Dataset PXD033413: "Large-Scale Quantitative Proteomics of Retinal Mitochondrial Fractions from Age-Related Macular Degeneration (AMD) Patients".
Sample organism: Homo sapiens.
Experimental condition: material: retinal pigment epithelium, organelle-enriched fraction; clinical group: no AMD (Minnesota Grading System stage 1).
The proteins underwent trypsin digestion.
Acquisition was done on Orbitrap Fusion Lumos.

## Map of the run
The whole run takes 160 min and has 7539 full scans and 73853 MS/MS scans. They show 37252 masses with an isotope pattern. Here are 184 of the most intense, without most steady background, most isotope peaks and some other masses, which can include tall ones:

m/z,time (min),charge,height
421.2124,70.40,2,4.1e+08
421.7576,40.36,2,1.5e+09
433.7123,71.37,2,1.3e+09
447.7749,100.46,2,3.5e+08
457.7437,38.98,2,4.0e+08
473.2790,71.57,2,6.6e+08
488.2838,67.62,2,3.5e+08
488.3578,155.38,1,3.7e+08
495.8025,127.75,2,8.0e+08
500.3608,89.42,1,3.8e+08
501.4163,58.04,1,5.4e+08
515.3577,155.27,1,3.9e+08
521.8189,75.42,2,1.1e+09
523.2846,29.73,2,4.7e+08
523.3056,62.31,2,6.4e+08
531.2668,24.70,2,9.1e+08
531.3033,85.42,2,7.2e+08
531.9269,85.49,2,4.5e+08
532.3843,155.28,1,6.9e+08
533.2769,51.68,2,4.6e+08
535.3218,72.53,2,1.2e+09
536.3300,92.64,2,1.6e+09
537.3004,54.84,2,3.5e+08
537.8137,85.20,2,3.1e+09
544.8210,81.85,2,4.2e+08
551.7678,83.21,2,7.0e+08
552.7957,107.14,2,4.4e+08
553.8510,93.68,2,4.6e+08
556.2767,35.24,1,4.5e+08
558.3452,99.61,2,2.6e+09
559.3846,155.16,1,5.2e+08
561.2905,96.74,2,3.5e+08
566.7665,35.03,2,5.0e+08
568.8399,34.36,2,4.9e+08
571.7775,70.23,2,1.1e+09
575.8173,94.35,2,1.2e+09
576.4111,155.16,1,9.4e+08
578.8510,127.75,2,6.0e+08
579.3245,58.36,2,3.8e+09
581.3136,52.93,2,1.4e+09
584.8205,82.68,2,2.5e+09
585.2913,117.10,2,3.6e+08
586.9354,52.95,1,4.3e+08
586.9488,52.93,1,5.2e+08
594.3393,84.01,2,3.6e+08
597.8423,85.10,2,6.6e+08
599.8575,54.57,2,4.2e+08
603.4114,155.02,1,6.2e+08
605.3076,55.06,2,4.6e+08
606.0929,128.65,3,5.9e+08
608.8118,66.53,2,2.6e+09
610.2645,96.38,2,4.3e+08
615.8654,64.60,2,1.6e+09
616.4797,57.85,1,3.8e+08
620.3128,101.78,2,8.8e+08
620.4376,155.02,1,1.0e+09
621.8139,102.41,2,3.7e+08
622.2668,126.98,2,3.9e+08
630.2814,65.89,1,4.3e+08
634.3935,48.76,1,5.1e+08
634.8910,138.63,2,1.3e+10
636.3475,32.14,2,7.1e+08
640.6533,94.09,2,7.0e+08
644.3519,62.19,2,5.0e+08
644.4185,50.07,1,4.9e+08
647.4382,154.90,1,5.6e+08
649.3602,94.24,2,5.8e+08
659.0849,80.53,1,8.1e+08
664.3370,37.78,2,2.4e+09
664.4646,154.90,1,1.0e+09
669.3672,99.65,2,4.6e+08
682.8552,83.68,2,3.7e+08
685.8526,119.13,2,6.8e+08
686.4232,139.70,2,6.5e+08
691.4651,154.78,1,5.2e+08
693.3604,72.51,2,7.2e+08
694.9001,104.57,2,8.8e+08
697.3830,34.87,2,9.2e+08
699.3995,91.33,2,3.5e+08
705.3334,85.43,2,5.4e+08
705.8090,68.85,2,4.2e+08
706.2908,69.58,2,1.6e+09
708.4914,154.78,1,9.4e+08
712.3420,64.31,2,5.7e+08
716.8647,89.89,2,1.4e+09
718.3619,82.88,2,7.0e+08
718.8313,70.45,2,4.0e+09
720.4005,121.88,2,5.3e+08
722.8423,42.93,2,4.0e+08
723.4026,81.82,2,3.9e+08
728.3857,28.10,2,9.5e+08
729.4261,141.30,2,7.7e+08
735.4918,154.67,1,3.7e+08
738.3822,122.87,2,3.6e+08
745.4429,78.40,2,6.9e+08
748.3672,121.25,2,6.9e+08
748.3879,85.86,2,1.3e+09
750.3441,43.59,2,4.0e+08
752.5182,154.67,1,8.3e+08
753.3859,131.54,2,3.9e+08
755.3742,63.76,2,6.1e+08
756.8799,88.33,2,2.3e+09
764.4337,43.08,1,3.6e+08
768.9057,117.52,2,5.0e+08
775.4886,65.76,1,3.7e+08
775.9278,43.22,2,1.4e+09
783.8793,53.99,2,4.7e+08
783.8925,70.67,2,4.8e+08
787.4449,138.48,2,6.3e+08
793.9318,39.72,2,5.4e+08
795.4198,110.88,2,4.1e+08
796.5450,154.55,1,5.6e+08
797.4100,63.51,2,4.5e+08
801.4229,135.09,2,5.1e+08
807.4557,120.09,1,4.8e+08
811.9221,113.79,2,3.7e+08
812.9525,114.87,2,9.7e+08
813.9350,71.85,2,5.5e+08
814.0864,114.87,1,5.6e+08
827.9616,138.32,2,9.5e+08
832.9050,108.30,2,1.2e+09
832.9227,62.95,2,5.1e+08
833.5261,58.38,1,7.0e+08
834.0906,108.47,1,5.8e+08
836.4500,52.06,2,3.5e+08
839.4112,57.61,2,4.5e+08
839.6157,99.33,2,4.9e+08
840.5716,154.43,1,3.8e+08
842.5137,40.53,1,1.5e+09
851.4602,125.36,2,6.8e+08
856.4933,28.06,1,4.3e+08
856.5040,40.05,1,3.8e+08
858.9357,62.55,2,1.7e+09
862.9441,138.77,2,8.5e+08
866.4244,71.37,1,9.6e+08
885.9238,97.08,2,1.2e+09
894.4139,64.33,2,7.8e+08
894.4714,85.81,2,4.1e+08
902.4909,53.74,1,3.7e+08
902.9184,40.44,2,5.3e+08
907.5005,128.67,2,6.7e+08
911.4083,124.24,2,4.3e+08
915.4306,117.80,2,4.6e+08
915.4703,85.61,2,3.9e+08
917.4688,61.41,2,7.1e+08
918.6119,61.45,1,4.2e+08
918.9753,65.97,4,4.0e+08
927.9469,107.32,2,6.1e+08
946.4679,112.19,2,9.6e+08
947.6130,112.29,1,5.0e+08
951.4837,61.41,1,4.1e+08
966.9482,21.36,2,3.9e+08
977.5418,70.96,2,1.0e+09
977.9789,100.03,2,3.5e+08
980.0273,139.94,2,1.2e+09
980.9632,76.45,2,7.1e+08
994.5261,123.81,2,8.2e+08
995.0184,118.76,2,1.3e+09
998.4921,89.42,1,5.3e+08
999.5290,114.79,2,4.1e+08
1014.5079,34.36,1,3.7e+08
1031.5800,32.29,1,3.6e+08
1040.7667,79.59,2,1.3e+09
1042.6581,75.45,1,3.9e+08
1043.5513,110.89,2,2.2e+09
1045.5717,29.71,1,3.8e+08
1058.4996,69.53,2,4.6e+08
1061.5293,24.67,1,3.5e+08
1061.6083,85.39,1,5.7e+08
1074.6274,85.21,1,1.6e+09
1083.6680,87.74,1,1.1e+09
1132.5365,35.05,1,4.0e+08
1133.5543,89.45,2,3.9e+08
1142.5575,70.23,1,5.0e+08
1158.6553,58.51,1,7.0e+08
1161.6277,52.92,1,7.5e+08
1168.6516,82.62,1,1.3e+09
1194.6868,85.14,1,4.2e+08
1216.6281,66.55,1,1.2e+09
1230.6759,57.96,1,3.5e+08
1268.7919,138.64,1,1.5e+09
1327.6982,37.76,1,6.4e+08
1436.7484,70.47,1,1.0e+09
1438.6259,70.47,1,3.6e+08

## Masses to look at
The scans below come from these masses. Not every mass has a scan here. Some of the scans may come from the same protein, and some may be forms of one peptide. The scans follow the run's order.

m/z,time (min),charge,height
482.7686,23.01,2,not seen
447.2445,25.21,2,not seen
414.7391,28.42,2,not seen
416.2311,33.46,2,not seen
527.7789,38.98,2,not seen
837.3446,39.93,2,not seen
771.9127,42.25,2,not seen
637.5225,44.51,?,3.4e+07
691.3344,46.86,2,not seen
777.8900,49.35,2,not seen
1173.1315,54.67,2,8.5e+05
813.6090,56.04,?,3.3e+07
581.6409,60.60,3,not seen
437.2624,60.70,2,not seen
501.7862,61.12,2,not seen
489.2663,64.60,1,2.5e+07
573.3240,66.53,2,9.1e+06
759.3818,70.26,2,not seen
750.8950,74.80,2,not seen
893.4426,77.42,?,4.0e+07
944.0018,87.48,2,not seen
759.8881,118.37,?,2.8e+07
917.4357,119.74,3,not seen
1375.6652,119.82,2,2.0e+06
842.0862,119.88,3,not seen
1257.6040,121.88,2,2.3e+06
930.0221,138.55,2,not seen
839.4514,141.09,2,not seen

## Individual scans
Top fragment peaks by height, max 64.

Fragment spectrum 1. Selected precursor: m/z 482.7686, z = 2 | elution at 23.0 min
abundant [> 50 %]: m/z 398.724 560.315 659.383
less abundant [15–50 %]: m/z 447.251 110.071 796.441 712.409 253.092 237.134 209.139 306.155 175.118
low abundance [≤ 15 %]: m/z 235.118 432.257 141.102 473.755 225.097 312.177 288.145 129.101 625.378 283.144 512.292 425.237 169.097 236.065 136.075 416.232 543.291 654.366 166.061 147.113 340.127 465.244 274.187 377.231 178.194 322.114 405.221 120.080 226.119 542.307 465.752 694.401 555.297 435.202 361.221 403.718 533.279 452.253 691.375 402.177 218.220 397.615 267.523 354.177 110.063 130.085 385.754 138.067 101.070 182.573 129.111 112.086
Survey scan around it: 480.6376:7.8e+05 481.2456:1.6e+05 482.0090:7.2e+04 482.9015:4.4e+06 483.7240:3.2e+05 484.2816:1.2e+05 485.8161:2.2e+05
Peak identities:
y1: 175.118
y2: 274.187
y3: 361.221
y4: 432.257
y5: 560.315
y6: 659.383
y7: 796.441
y7++: 398.724
y8++: 447.251
b2: 169.097
b3: 306.155
b4: 405.221
b5: 533.279
y5-H2O: 542.307
y5-NH3: 543.291
b3-H2O: 288.145
a2: 141.102
a4: 377.231
int(HV-CO): 209.139
int(PH): 235.118
int(HV): 237.134
immonium Q: 101.070
immonium H: 110.071
immonium R-NH3: 112.086
Ranking:
#1 APHVQASVR	0.99
Protein: Protein FAM8A1 (FAM8A1, Q9UBU6)

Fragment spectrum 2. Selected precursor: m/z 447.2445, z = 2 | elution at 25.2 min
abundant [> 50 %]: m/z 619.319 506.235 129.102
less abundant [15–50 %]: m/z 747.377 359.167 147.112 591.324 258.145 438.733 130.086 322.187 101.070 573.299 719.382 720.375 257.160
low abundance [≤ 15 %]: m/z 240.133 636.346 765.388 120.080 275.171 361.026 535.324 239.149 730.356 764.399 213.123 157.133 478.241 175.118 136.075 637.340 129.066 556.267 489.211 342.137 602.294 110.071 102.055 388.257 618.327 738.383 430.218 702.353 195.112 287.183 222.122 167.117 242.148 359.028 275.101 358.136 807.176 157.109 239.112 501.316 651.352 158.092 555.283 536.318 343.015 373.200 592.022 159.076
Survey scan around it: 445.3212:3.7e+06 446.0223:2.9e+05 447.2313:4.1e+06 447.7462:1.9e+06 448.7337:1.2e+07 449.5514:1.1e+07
Peak identities:
y1: 147.112
y2: 275.171
y3: 388.257
y4: 535.324
b3: 359.167
b4: 506.235
b5: 619.319
b6: 747.377
y1-H2O: 129.102
y1-NH3: 130.086
y2-H2O: 257.160
y2-NH3: 258.145
b3-NH3: 342.137
b4-NH3: 489.211
b5-NH3: 602.294
b6-NH3: 730.356
a4: 478.241
a5: 591.324
a6: 719.382
precursor-NH3++: 438.733
int(LQ): 242.148
immonium Q: 101.070
immonium F: 120.080
Ranking:
#1 RSDFLQK	0.99
Protein: Taperin (TPRN, Q4KMQ1)

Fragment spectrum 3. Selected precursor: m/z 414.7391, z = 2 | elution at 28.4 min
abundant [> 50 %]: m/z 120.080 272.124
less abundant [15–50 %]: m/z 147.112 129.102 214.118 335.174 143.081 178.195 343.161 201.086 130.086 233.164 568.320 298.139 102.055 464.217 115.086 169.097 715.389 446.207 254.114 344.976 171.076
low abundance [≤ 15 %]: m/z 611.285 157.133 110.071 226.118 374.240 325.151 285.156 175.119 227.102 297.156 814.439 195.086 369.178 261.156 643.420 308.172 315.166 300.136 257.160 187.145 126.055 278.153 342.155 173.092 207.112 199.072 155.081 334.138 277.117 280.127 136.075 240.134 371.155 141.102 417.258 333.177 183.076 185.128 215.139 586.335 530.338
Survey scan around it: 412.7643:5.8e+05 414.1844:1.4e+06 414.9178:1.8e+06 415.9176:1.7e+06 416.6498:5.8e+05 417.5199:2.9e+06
Peak identities:
y1: 147.112
y3: 374.240
y6: 715.389
b2: 261.156
b5: 568.320
y1-H2O: 129.102
y1-NH3: 130.086
b6-NH3++: 333.177
a2: 233.164
int(GHL): 308.172
int(FGH): 342.155
immonium H: 110.071
immonium F: 120.080
Ranking:
#1 LFGHLNK	0.95
Protein: Maestro heat-like repeat-containing protein family member 1 (MROH1, Q8NDA8)

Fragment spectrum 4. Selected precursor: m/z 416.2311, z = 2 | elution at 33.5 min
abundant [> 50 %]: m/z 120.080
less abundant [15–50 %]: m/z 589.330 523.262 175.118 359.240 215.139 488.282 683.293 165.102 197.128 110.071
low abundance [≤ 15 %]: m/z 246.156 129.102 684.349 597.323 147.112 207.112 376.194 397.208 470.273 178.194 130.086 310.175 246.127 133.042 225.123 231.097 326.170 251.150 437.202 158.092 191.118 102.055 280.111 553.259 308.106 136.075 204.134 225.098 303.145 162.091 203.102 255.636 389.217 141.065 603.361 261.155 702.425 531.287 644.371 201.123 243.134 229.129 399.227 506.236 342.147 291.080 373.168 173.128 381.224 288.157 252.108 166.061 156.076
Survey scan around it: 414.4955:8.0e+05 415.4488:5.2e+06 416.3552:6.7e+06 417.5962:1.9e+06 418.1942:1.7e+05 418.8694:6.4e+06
Peak identities:
y1: 175.118
y2: 246.156
y3: 359.240
y4: 488.282
y5: 589.330
b2: 243.134
y1-NH3: 158.092
y2-NH3: 229.129
y4-H2O: 470.273
b2-H2O: 225.123
b3-H2O: 326.170
a1: 102.055
a2: 215.139
Ranking:
#1 ELTELAR	0.99
Protein: Fatty acid CoA ligase Acsl3 (ACSL3, O95573)

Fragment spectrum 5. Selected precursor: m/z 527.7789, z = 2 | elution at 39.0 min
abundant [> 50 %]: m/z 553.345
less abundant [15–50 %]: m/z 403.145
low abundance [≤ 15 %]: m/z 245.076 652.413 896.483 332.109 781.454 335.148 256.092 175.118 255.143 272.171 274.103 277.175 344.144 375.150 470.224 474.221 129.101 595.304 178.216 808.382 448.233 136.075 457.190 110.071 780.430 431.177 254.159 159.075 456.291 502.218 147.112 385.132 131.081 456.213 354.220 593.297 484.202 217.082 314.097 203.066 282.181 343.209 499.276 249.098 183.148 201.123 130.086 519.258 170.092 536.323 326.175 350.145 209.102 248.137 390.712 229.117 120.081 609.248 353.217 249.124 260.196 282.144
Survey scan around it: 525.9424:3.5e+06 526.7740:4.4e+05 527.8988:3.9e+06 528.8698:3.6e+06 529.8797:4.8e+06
Peak identities:
y1: 175.118
y2: 272.171
y3: 343.209
y4: 456.291
y5: 553.345
y5++: 277.175
y6: 652.413
y7: 781.454
y8: 896.483
b2: 159.075
b3: 274.103
b4: 403.145
b5: 502.218
y2-H2O: 254.159
y2-NH3: 255.143
y5-NH3: 536.323
b3-H2O: 256.092
b4-H2O: 385.132
b5-H2O: 484.202
a2: 131.081
a4: 375.150
a5: 474.221
int(EV-CO): 201.123
int(SD): 203.066
int(DE-CO): 217.082
int(EV): 229.117
int(DE): 245.076
int(PLA): 282.181
int(SDE-H2O): 314.097
int(SDE): 332.109
int(DEV): 344.144
int(SDEV): 431.177
Ranking:
#1 ASDEVPLAPR	0.99
Protein: Adenosine 3'-phospho 5'-phosphosulfate transporter 1 (SLC35B2, Q8TB61)

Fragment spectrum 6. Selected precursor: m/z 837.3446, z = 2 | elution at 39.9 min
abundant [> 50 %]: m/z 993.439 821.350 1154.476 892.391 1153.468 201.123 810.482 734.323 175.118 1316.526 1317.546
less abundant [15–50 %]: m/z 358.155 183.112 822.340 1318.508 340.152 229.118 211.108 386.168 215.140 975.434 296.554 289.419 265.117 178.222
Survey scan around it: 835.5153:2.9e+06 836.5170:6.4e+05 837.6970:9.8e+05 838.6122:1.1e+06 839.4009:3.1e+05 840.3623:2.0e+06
Peak identities:
y1: 175.118
y6: 734.323
y7: 821.350
y8: 892.391
y9: 993.439
y10: 1153.468
y11: 1316.526
b2: 229.118
b3: 358.155
y9-H2O: 975.434
b2-H2O: 211.108
b3-H2O: 340.152
a2: 201.123
y10 M+1: 1154.476
Ranking:
#1 EVEYC[Carbamidomethyl]TASGSWNDR	0.99
Protein: Receptor-type tyrosine-protein phosphatase mu (PTPRM, P28827)

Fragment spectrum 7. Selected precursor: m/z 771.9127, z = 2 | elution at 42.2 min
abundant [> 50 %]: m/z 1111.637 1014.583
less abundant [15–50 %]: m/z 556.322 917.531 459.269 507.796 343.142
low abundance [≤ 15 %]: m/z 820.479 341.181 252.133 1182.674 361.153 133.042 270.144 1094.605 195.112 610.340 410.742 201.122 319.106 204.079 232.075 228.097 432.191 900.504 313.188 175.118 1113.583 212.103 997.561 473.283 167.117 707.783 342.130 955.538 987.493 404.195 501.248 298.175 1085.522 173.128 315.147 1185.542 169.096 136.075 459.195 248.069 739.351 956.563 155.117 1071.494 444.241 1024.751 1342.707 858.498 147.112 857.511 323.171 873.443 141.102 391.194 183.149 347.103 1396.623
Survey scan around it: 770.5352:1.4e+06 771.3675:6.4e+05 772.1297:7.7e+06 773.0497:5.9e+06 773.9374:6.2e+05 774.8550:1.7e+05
Peak identities:
y1: 175.118
y4: 473.283
y5: 610.340
y7: 820.479
y7++: 410.742
y8: 917.531
y8++: 459.269
y9: 1014.583
y9++: 507.796
y10: 1111.637
y10++: 556.322
y11: 1182.674
y12: 1342.707
b2: 201.122
b3: 361.153
b4: 432.191
y8-NH3: 900.504
y9-NH3: 997.561
y10-NH3: 1094.605
b3-H2O: 343.142
a2: 173.128
a4: 404.195
int(AP-CO): 141.102
int(PP-CO): 167.117
int(AP): 169.096
int(PP): 195.112
int(C[Carbamidomethyl]A-CO): 204.079
int(C[Carbamidomethyl]A): 232.075
int(SC[Carbamidomethyl]): 248.069
int(SC[Carbamidomethyl]A): 319.106
immonium C(cam): 133.042
Ranking:
#1 LSC[Carbamidomethyl]APPPPIHAINR	0.99
Protein: Solute carrier family 23 member 2 (SLC23A2, Q9UGH3)

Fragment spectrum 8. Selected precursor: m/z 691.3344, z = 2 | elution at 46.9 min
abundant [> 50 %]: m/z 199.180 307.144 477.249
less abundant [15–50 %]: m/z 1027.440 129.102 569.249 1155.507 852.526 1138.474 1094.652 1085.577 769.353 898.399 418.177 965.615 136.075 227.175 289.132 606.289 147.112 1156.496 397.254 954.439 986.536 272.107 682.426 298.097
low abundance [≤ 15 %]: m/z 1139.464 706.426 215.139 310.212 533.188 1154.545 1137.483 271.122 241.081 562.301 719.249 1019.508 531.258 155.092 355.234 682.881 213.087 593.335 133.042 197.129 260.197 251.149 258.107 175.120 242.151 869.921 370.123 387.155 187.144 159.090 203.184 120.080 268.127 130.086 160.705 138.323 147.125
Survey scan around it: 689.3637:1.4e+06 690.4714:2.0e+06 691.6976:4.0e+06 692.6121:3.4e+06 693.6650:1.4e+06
Peak identities:
y1: 147.112
y2: 307.144
y4: 477.249
y5: 606.289
y6: 769.353
y7: 898.399
y8: 1027.440
y9: 1155.507
b2: 227.175
b3: 355.234
y1-H2O: 129.102
y1-NH3: 130.086
y9-H2O: 1137.483
y9-NH3: 1138.474
y9-H2O++: 569.249
a2: 199.180
int(IQ): 242.151
int(QE): 258.107
immonium C(cam): 133.042
immonium Y: 136.075
Ranking:
#1 LIQEEYEGIC[Carbamidomethyl]K	0.99
Protein: Phospholipid-transporting ATPase IH (ATP11A, P98196)
Another precursor seems to contribute: C[Carbamidomethyl]KELGITALHIK/2 at m/z 691.89, with y2 260.197, b2 289.132, y3 397.254, b3 418.177, b4 531.258, y6 682.426, y8 852.526, y9 965.615, b9 986.536, y10 1094.652

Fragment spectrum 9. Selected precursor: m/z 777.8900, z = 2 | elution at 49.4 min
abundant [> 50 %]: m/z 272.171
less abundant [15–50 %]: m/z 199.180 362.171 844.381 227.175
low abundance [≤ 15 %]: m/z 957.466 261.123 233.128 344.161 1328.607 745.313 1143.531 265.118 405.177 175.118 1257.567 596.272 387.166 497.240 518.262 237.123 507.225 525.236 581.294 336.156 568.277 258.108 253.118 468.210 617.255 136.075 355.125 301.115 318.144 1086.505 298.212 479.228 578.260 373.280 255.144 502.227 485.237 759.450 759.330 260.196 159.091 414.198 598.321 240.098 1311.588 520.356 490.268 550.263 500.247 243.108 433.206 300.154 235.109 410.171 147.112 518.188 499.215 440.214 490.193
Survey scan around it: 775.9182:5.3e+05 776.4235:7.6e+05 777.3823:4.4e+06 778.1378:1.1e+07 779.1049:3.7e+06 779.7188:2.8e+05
Peak identities:
y1: 175.118
y2: 272.171
y4: 502.227
y5: 617.255
y6: 745.313
y7: 844.381
y8: 957.466
y8++: 479.228
y9: 1086.505
y10: 1143.531
y11: 1257.567
y12: 1328.607
b2: 227.175
b3: 298.212
b6: 598.321
y2-NH3: 255.144
y12-NH3: 1311.588
b6-NH3: 581.294
a2: 199.180
int(ANG): 243.108
int(GEI): 300.154
int(NGE): 301.115
int(NGEI): 414.198
Ranking:
#1 ILANGEIVQDDDPR	0.99
Protein: Protein FAM241B (FAM241B, Q96D05)

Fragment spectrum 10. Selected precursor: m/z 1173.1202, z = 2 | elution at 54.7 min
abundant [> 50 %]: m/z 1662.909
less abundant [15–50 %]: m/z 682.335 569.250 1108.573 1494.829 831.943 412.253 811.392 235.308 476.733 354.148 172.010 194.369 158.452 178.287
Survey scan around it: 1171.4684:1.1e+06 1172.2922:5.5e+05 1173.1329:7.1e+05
Peak identities:
y4: 412.253
y15: 1494.829
y17: 1662.909
y17++: 831.943
b6: 682.335
int(PENEV): 569.250
Ranking:
#1 IPENEVPAPVKPVTDSTSAPAPK isolated at M+1	0.60
#2 other	0.40
Protein: Intersectin-1 (ITSN1, Q15811), if the peptide is right

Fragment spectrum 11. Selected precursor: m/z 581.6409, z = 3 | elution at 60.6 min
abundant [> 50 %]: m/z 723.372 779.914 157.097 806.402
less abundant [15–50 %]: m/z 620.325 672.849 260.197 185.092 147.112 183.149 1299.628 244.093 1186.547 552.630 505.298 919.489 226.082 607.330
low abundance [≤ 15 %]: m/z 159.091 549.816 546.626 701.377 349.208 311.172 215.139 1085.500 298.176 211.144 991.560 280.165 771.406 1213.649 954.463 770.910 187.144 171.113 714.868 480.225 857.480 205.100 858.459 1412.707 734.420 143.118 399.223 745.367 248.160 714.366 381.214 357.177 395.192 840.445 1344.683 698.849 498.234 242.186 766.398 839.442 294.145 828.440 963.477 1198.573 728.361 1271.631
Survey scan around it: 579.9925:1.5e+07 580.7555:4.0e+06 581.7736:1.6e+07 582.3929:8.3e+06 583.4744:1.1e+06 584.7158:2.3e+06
Peak identities:
y1: 147.112
y2: 260.197
y6: 701.377
y7: 857.480
y9++: 549.816
y10: 1213.649
y10++: 607.330
y11: 1344.683
y11++: 672.849
y12++: 723.372
y13++: 779.914
y14++: 828.440
y14+++: 552.630
b2: 185.092
b3: 298.176
b4: 399.223
y2-H2O: 242.186
y12-H2O++: 714.366
y13-H2O++: 770.910
y13-NH3++: 771.406
b3-H2O: 280.165
b4-H2O: 381.214
a2: 157.097
int(PL-CO): 183.149
int(LT-CO): 187.144
int(PL): 211.144
int(LT): 215.139
y12-H2O++ M+1: 714.868
Ranking:
#1 SPLTMDQIRPNTELK	0.99
Protein: Ubiquitin conjugation factor E4 A (UBE4A, Q14139)
Another precursor seems to contribute: ENIWDGVTTK/2 at m/z 581.79, with b2 244.093, y2 248.160, y3 349.208, b3 357.177, y5 505.298, y6 620.325, y7 806.402, y8 919.489

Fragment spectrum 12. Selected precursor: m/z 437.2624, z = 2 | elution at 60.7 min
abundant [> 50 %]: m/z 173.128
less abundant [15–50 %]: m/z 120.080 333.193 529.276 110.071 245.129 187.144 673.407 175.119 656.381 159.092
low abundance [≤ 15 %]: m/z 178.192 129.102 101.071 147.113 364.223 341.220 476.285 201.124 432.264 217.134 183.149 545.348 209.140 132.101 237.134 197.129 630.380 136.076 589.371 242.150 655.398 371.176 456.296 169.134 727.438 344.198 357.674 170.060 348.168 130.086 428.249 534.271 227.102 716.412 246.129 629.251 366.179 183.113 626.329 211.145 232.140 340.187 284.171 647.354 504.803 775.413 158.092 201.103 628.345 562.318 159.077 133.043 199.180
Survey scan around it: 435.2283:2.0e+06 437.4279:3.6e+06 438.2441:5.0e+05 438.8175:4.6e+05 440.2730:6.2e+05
Peak identities:
y1: 147.113
y2: 333.193
y3: 432.264
y4: 545.348
y5: 673.407
b2: 201.124
y1-H2O: 129.102
y1-NH3: 130.086
y5-NH3: 656.381
b2-H2O: 183.113
a2: 173.128
int(VQL): 341.220
immonium Q: 101.071
immonium W: 159.092
Ranking:
#1 TVQLVWK	0.99
Protein: Interleukin-6 receptor subunit beta (IL6ST, P40189)

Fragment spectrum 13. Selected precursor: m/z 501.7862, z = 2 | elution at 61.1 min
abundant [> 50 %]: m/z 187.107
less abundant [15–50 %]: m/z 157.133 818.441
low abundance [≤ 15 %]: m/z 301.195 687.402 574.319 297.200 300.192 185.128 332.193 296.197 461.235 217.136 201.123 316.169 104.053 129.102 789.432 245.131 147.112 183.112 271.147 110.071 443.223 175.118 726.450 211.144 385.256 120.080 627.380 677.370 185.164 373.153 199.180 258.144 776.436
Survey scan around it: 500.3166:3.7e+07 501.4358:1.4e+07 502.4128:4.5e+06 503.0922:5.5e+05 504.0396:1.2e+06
Peak identities:
y1: 147.112
y3: 332.193
y4: 461.235
y5: 574.319
y6: 687.402
y7: 818.441
b2: 185.128
b3: 316.169
y1-H2O: 129.102
y2-NH3: 258.144
y4-H2O: 443.223
a2: 157.133
immonium M: 104.053
Ranking:
#1 AIMLLEGQK	0.99
Protein: Epimerase family protein SDR39U1 (SDR39U1, Q9NRG7)

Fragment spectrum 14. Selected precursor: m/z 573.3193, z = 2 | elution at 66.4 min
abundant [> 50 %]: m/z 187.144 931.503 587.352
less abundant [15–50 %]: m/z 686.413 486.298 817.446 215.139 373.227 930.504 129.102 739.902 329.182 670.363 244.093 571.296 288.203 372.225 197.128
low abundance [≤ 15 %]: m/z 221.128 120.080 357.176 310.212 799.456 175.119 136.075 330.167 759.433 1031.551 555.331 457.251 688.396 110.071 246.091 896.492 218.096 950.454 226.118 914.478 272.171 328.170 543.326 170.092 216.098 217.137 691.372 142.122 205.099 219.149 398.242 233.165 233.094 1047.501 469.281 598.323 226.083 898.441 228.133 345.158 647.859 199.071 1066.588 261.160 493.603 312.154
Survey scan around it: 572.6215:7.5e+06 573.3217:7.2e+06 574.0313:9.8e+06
Peak identities:
y1: 175.119
y2: 288.203
y4: 486.298
y5: 587.352
y6: 686.413
y8: 931.503
b2: 215.139
b3: 329.182
y3-NH3: 372.225
y4-NH3: 469.281
y7-H2O: 799.456
y8-NH3: 914.478
y8-H2O++: 457.251
b2-H2O: 197.128
b3-NH3: 312.154
a2: 187.144
int(NM-CO): 218.096
int(LN): 228.133
int(NM): 246.091
int(NMV): 345.158
Ranking:
#1 TLNMVTPTLR	0.99
Protein: Receptor-type tyrosine-protein phosphatase mu (PTPRM, P28827)

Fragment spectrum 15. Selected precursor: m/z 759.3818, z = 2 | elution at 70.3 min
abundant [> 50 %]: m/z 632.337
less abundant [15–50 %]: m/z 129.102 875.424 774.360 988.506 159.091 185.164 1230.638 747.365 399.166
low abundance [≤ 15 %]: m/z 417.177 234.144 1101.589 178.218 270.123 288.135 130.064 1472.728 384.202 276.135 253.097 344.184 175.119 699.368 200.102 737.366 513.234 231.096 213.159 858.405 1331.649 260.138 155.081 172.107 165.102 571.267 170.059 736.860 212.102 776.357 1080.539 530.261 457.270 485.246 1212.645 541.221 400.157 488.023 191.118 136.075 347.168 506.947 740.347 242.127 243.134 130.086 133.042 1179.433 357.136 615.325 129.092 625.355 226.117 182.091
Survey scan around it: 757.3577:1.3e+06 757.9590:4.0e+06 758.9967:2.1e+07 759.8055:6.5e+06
Peak identities:
y1: 175.119
y6: 632.337
y7: 747.365
y8: 875.424
y9: 988.506
y10: 1101.589
y11: 1230.638
b2: 288.135
b3: 417.177
b4: 530.261
b2-H2O: 270.123
b3-H2O: 399.166
a2: 260.138
int(TE): 231.096
int(EL): 243.134
int(TEL): 344.184
int(TELL): 457.270
immonium W: 159.091
Ranking:
#1 WTELLQDPSTATR	0.99
Protein: Syntaxin-6 (STX6, O43752)

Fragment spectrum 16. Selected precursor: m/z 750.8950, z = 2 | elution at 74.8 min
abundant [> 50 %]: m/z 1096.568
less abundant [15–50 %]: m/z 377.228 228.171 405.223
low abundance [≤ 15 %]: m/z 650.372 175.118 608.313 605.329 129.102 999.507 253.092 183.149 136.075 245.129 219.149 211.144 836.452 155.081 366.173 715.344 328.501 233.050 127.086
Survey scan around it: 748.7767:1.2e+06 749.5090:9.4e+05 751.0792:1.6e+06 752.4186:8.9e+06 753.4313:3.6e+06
Peak identities:
y1: 175.118
y5: 650.372
y6: 836.452
y7: 999.507
y8: 1096.568
b2: 155.081
b4: 405.223
a2: 127.086
a4: 377.228
int(PL-CO): 183.149
int(PL): 211.144
immonium Y: 136.075
Ranking:
#1 GPLHPYWPQHLR	0.99
Protein: 3-beta-hydroxysteroid-Delta(8),Delta(7)-isomerase (EBP, Q15125)

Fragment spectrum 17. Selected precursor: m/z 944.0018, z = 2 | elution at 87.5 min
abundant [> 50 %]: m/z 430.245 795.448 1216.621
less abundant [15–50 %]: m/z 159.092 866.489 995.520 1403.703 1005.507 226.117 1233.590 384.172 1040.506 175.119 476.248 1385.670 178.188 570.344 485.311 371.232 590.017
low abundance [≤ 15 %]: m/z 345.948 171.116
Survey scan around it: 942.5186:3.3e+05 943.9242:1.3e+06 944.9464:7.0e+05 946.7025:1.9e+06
Peak identities:
y1: 175.119
y4: 476.248
y9: 1005.507
y11: 1233.590
y13: 1403.703
b3: 371.232
Ranking:
#1 LKELGINNMGELVSVDR	0.90
Protein: Leucine-rich repeat neuronal protein 1 (LRRN1, Q6UXK5)

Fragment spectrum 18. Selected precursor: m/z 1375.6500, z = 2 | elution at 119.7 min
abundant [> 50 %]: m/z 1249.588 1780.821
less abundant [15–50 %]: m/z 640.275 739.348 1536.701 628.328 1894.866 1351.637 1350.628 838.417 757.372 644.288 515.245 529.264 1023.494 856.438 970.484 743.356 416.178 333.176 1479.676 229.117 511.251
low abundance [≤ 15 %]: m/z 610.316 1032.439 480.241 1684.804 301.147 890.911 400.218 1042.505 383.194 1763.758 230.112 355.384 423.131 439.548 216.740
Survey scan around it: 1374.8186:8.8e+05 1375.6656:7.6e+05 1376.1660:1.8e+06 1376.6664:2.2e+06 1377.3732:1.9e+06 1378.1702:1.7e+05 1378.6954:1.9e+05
Peak identities:
y3: 333.176
y4: 480.241
y5: 640.275
y6: 739.348
y7: 838.417
y9: 1023.494
y11: 1249.588
y12: 1350.628
y13: 1479.676
y14: 1536.701
y16: 1780.821
y16++: 890.911
y17: 1894.866
b2: 229.117
b5: 529.264
b6: 628.328
b7: 757.372
b8: 856.438
b9: 970.484
b4-H2O: 383.194
b5-H2O: 511.251
b6-H2O: 610.316
int(TQ): 230.112
int(ATQV): 400.218
int(DATQ): 416.178
int(C[Carbamidomethyl]FD): 423.131
y12 M+1: 1351.637
Ranking:
#1 IDATQVEVNPFGETPEGQVVC[Carbamidomethyl]FDAK	0.99
Protein: Succinate--CoA ligase [GDP-forming] subunit beta, mitochondrial (SUCLG2, Q96I99)

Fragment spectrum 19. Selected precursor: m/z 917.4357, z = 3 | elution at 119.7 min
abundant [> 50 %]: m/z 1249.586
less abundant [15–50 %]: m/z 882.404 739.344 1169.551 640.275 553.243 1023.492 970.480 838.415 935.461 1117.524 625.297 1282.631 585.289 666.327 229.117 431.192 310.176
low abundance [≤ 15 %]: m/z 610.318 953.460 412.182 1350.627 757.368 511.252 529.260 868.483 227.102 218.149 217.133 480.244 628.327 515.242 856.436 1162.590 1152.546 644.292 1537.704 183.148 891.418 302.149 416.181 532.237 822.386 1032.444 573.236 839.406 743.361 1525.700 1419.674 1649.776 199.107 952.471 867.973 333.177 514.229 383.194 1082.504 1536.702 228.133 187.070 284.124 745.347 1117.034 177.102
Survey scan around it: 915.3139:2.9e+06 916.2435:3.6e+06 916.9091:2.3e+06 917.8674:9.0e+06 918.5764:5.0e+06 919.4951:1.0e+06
Same neutral mass as scan 18, in a different charge state and at about the same time. The peaks in common include scan 18's y4, y5, y6, y7, y9, y11, y12 and y14.
Peak identities:
y2: 218.149
y3: 333.177
y4: 480.244
y5: 640.275
y6: 739.344
y7: 838.415
y9: 1023.492
y10: 1152.546
y11: 1249.586
y11++: 625.297
y12: 1350.627
y14: 1536.702
b2: 229.117
b5: 529.260
b6: 628.327
b7: 757.368
b8: 856.436
b9: 970.480
y16-NH3++: 882.404
b4-H2O: 383.194
b5-H2O: 511.252
b6-H2O: 610.318
b8-NH3: 839.406
b9-H2O: 952.471
b9-NH3: 953.460
int(DA): 187.070
int(TP): 199.107
int(PE): 227.102
int(QV): 228.133
int(PEG): 284.124
int(PFG): 302.149
int(PEGQ): 412.182
int(PFGE): 431.192
int(PFGET): 532.237
y14 M+1: 1537.704
Ranking:
#1 IDATQVEVNPFGETPEGQVVC[Carbamidomethyl]FDAK	0.99
Protein: Succinate--CoA ligase [GDP-forming] subunit beta, mitochondrial (SUCLG2, Q96I99)

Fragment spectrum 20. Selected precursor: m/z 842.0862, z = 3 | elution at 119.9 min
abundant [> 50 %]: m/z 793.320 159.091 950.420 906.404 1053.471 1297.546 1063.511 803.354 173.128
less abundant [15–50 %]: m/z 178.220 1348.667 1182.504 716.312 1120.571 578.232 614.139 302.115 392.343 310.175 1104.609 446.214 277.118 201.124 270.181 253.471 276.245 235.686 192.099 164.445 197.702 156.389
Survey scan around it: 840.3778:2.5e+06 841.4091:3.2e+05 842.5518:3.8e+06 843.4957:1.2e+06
Peak identities:
y2: 310.175
y6: 716.312
y7: 803.354
y8: 950.420
y9: 1063.511
b3: 270.181
b10: 1120.571
b12: 1348.667
immonium W: 159.091
Ranking:
#1 VGLVEWHPTTNNILFSAGYDYK	0.90
Protein: Coronin-2B (CORO2B, Q9UQ03)

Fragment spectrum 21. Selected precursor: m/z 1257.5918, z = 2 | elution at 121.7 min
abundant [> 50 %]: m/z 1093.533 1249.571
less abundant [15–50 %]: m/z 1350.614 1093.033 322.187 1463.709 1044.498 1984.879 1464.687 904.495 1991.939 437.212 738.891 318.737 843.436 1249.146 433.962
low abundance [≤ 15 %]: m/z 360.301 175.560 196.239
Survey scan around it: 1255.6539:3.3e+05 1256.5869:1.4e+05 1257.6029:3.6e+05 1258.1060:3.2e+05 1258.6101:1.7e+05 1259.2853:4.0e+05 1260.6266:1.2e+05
Peak identities:
y2: 322.187
y3: 437.212
y11: 1249.571
y12: 1350.614
y13: 1463.709
y19++: 1044.498
y20++: 1093.033
y20++ M+1: 1093.533
Ranking:
#1 EAEPPPVEAMLTPASQNDLSDFR	0.90
Protein: Taperin (TPRN, Q4KMQ1)

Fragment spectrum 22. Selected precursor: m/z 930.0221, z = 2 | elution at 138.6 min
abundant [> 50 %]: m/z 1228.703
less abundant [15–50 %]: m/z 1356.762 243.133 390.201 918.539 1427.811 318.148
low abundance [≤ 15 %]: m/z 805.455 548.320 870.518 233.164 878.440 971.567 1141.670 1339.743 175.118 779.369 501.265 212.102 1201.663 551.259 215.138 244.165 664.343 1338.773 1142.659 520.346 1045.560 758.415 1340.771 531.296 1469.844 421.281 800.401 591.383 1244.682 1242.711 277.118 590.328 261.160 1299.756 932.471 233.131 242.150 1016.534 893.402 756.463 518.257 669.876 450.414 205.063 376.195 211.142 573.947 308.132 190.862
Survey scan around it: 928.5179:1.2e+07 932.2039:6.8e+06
Peak identities:
y1: 175.118
y4: 548.320
y7: 805.455
y8: 918.539
y11: 1228.703
y12: 1356.762
y13: 1469.844
b2: 243.133
b3: 390.201
y4-NH3: 531.296
y12-NH3: 1339.743
y12-H2O++: 669.876
a2: 215.138
int(IP): 211.142
int(PN): 212.102
int(FI-CO): 233.164
int(IQ): 242.150
int(FI): 261.160
int(EF): 277.118
int(EFIQ): 518.257
Ranking:
#1 LEFIQPNVISGIPIYR	0.99
Protein: 2-oxoisovalerate dehydrogenase subunit alpha, mitochondrial (BCKDHA, P12694)

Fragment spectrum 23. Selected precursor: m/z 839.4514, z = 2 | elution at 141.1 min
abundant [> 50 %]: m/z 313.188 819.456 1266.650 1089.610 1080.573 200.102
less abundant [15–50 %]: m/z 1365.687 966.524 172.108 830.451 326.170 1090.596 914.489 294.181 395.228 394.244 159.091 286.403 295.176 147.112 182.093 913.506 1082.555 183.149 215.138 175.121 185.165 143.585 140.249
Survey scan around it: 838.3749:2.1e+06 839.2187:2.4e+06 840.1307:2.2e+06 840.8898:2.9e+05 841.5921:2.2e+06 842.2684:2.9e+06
Peak identities:
y1: 147.112
y2: 294.181
y3: 395.228
y7: 819.456
y8: 966.524
y9: 1080.573
y10: 1266.650
b2: 200.102
b3: 313.188
b2-H2O: 182.093
b3-H2O: 295.176
b4-H2O: 394.244
a2: 172.108
precursor-H2O++: 830.451
int(PID): 326.170
immonium W: 159.091
Ranking:
#1 QALVWNFPIDVTFK	0.99
Protein: B9 domain-containing protein 1 (B9D1, Q9UPM9)

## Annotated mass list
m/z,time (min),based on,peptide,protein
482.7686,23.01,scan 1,APHVQASVR,FAM8A1
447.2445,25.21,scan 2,RSDFLQK,TPRN
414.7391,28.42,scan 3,LFGHLNK,MROH1
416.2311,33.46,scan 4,ELTELAR,ACSL3
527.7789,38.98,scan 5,ASDEVPLAPR,SLC35B2
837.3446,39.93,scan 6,EVEYC[Carbamidomethyl]TASGSWNDR,PTPRM
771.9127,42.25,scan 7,LSC[Carbamidomethyl]APPPPIHAINR,SLC23A2
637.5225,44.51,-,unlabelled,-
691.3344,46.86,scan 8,LIQEEYEGIC[Carbamidomethyl]K,ATP11A
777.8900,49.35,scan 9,ILANGEIVQDDDPR,FAM241B
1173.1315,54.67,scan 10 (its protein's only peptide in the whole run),IPENEVPAPVKPVTDSTSAPAPK isolated at M+1 (uncertain),"ITSN1, if the peptide is right (rests on one peptide)"
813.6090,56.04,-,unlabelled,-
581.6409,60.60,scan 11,SPLTMDQIRPNTELK,UBE4A
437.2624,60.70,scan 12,TVQLVWK,IL6ST
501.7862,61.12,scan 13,AIMLLEGQK,SDR39U1
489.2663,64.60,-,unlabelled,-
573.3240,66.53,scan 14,TLNMVTPTLR,PTPRM
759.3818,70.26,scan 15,WTELLQDPSTATR,STX6
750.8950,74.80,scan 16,GPLHPYWPQHLR,EBP
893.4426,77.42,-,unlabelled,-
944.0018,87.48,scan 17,LKELGINNMGELVSVDR,LRRN1
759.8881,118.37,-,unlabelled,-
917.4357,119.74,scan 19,IDATQVEVNPFGETPEGQVVC[Carbamidomethyl]FDAK,SUCLG2
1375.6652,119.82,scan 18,IDATQVEVNPFGETPEGQVVC[Carbamidomethyl]FDAK,SUCLG2
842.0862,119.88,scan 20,VGLVEWHPTTNNILFSAGYDYK,CORO2B
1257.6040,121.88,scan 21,EAEPPPVEAMLTPASQNDLSDFR,TPRN
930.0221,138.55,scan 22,LEFIQPNVISGIPIYR,BCKDHA
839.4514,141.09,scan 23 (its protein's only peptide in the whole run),QALVWNFPIDVTFK,B9D1 (rests on one peptide)

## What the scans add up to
- Scans 2 and 21: 2 peptides of Taperin (TPRN, Q4KMQ1). These scans cover residues 193-199 and 682-704 of its 711 residues.
- Scans 6 and 14: 2 peptides of Receptor-type tyrosine-protein phosphatase mu (PTPRM, P28827). These scans cover residues 317-330 and 1192-1201 of its 1452 residues.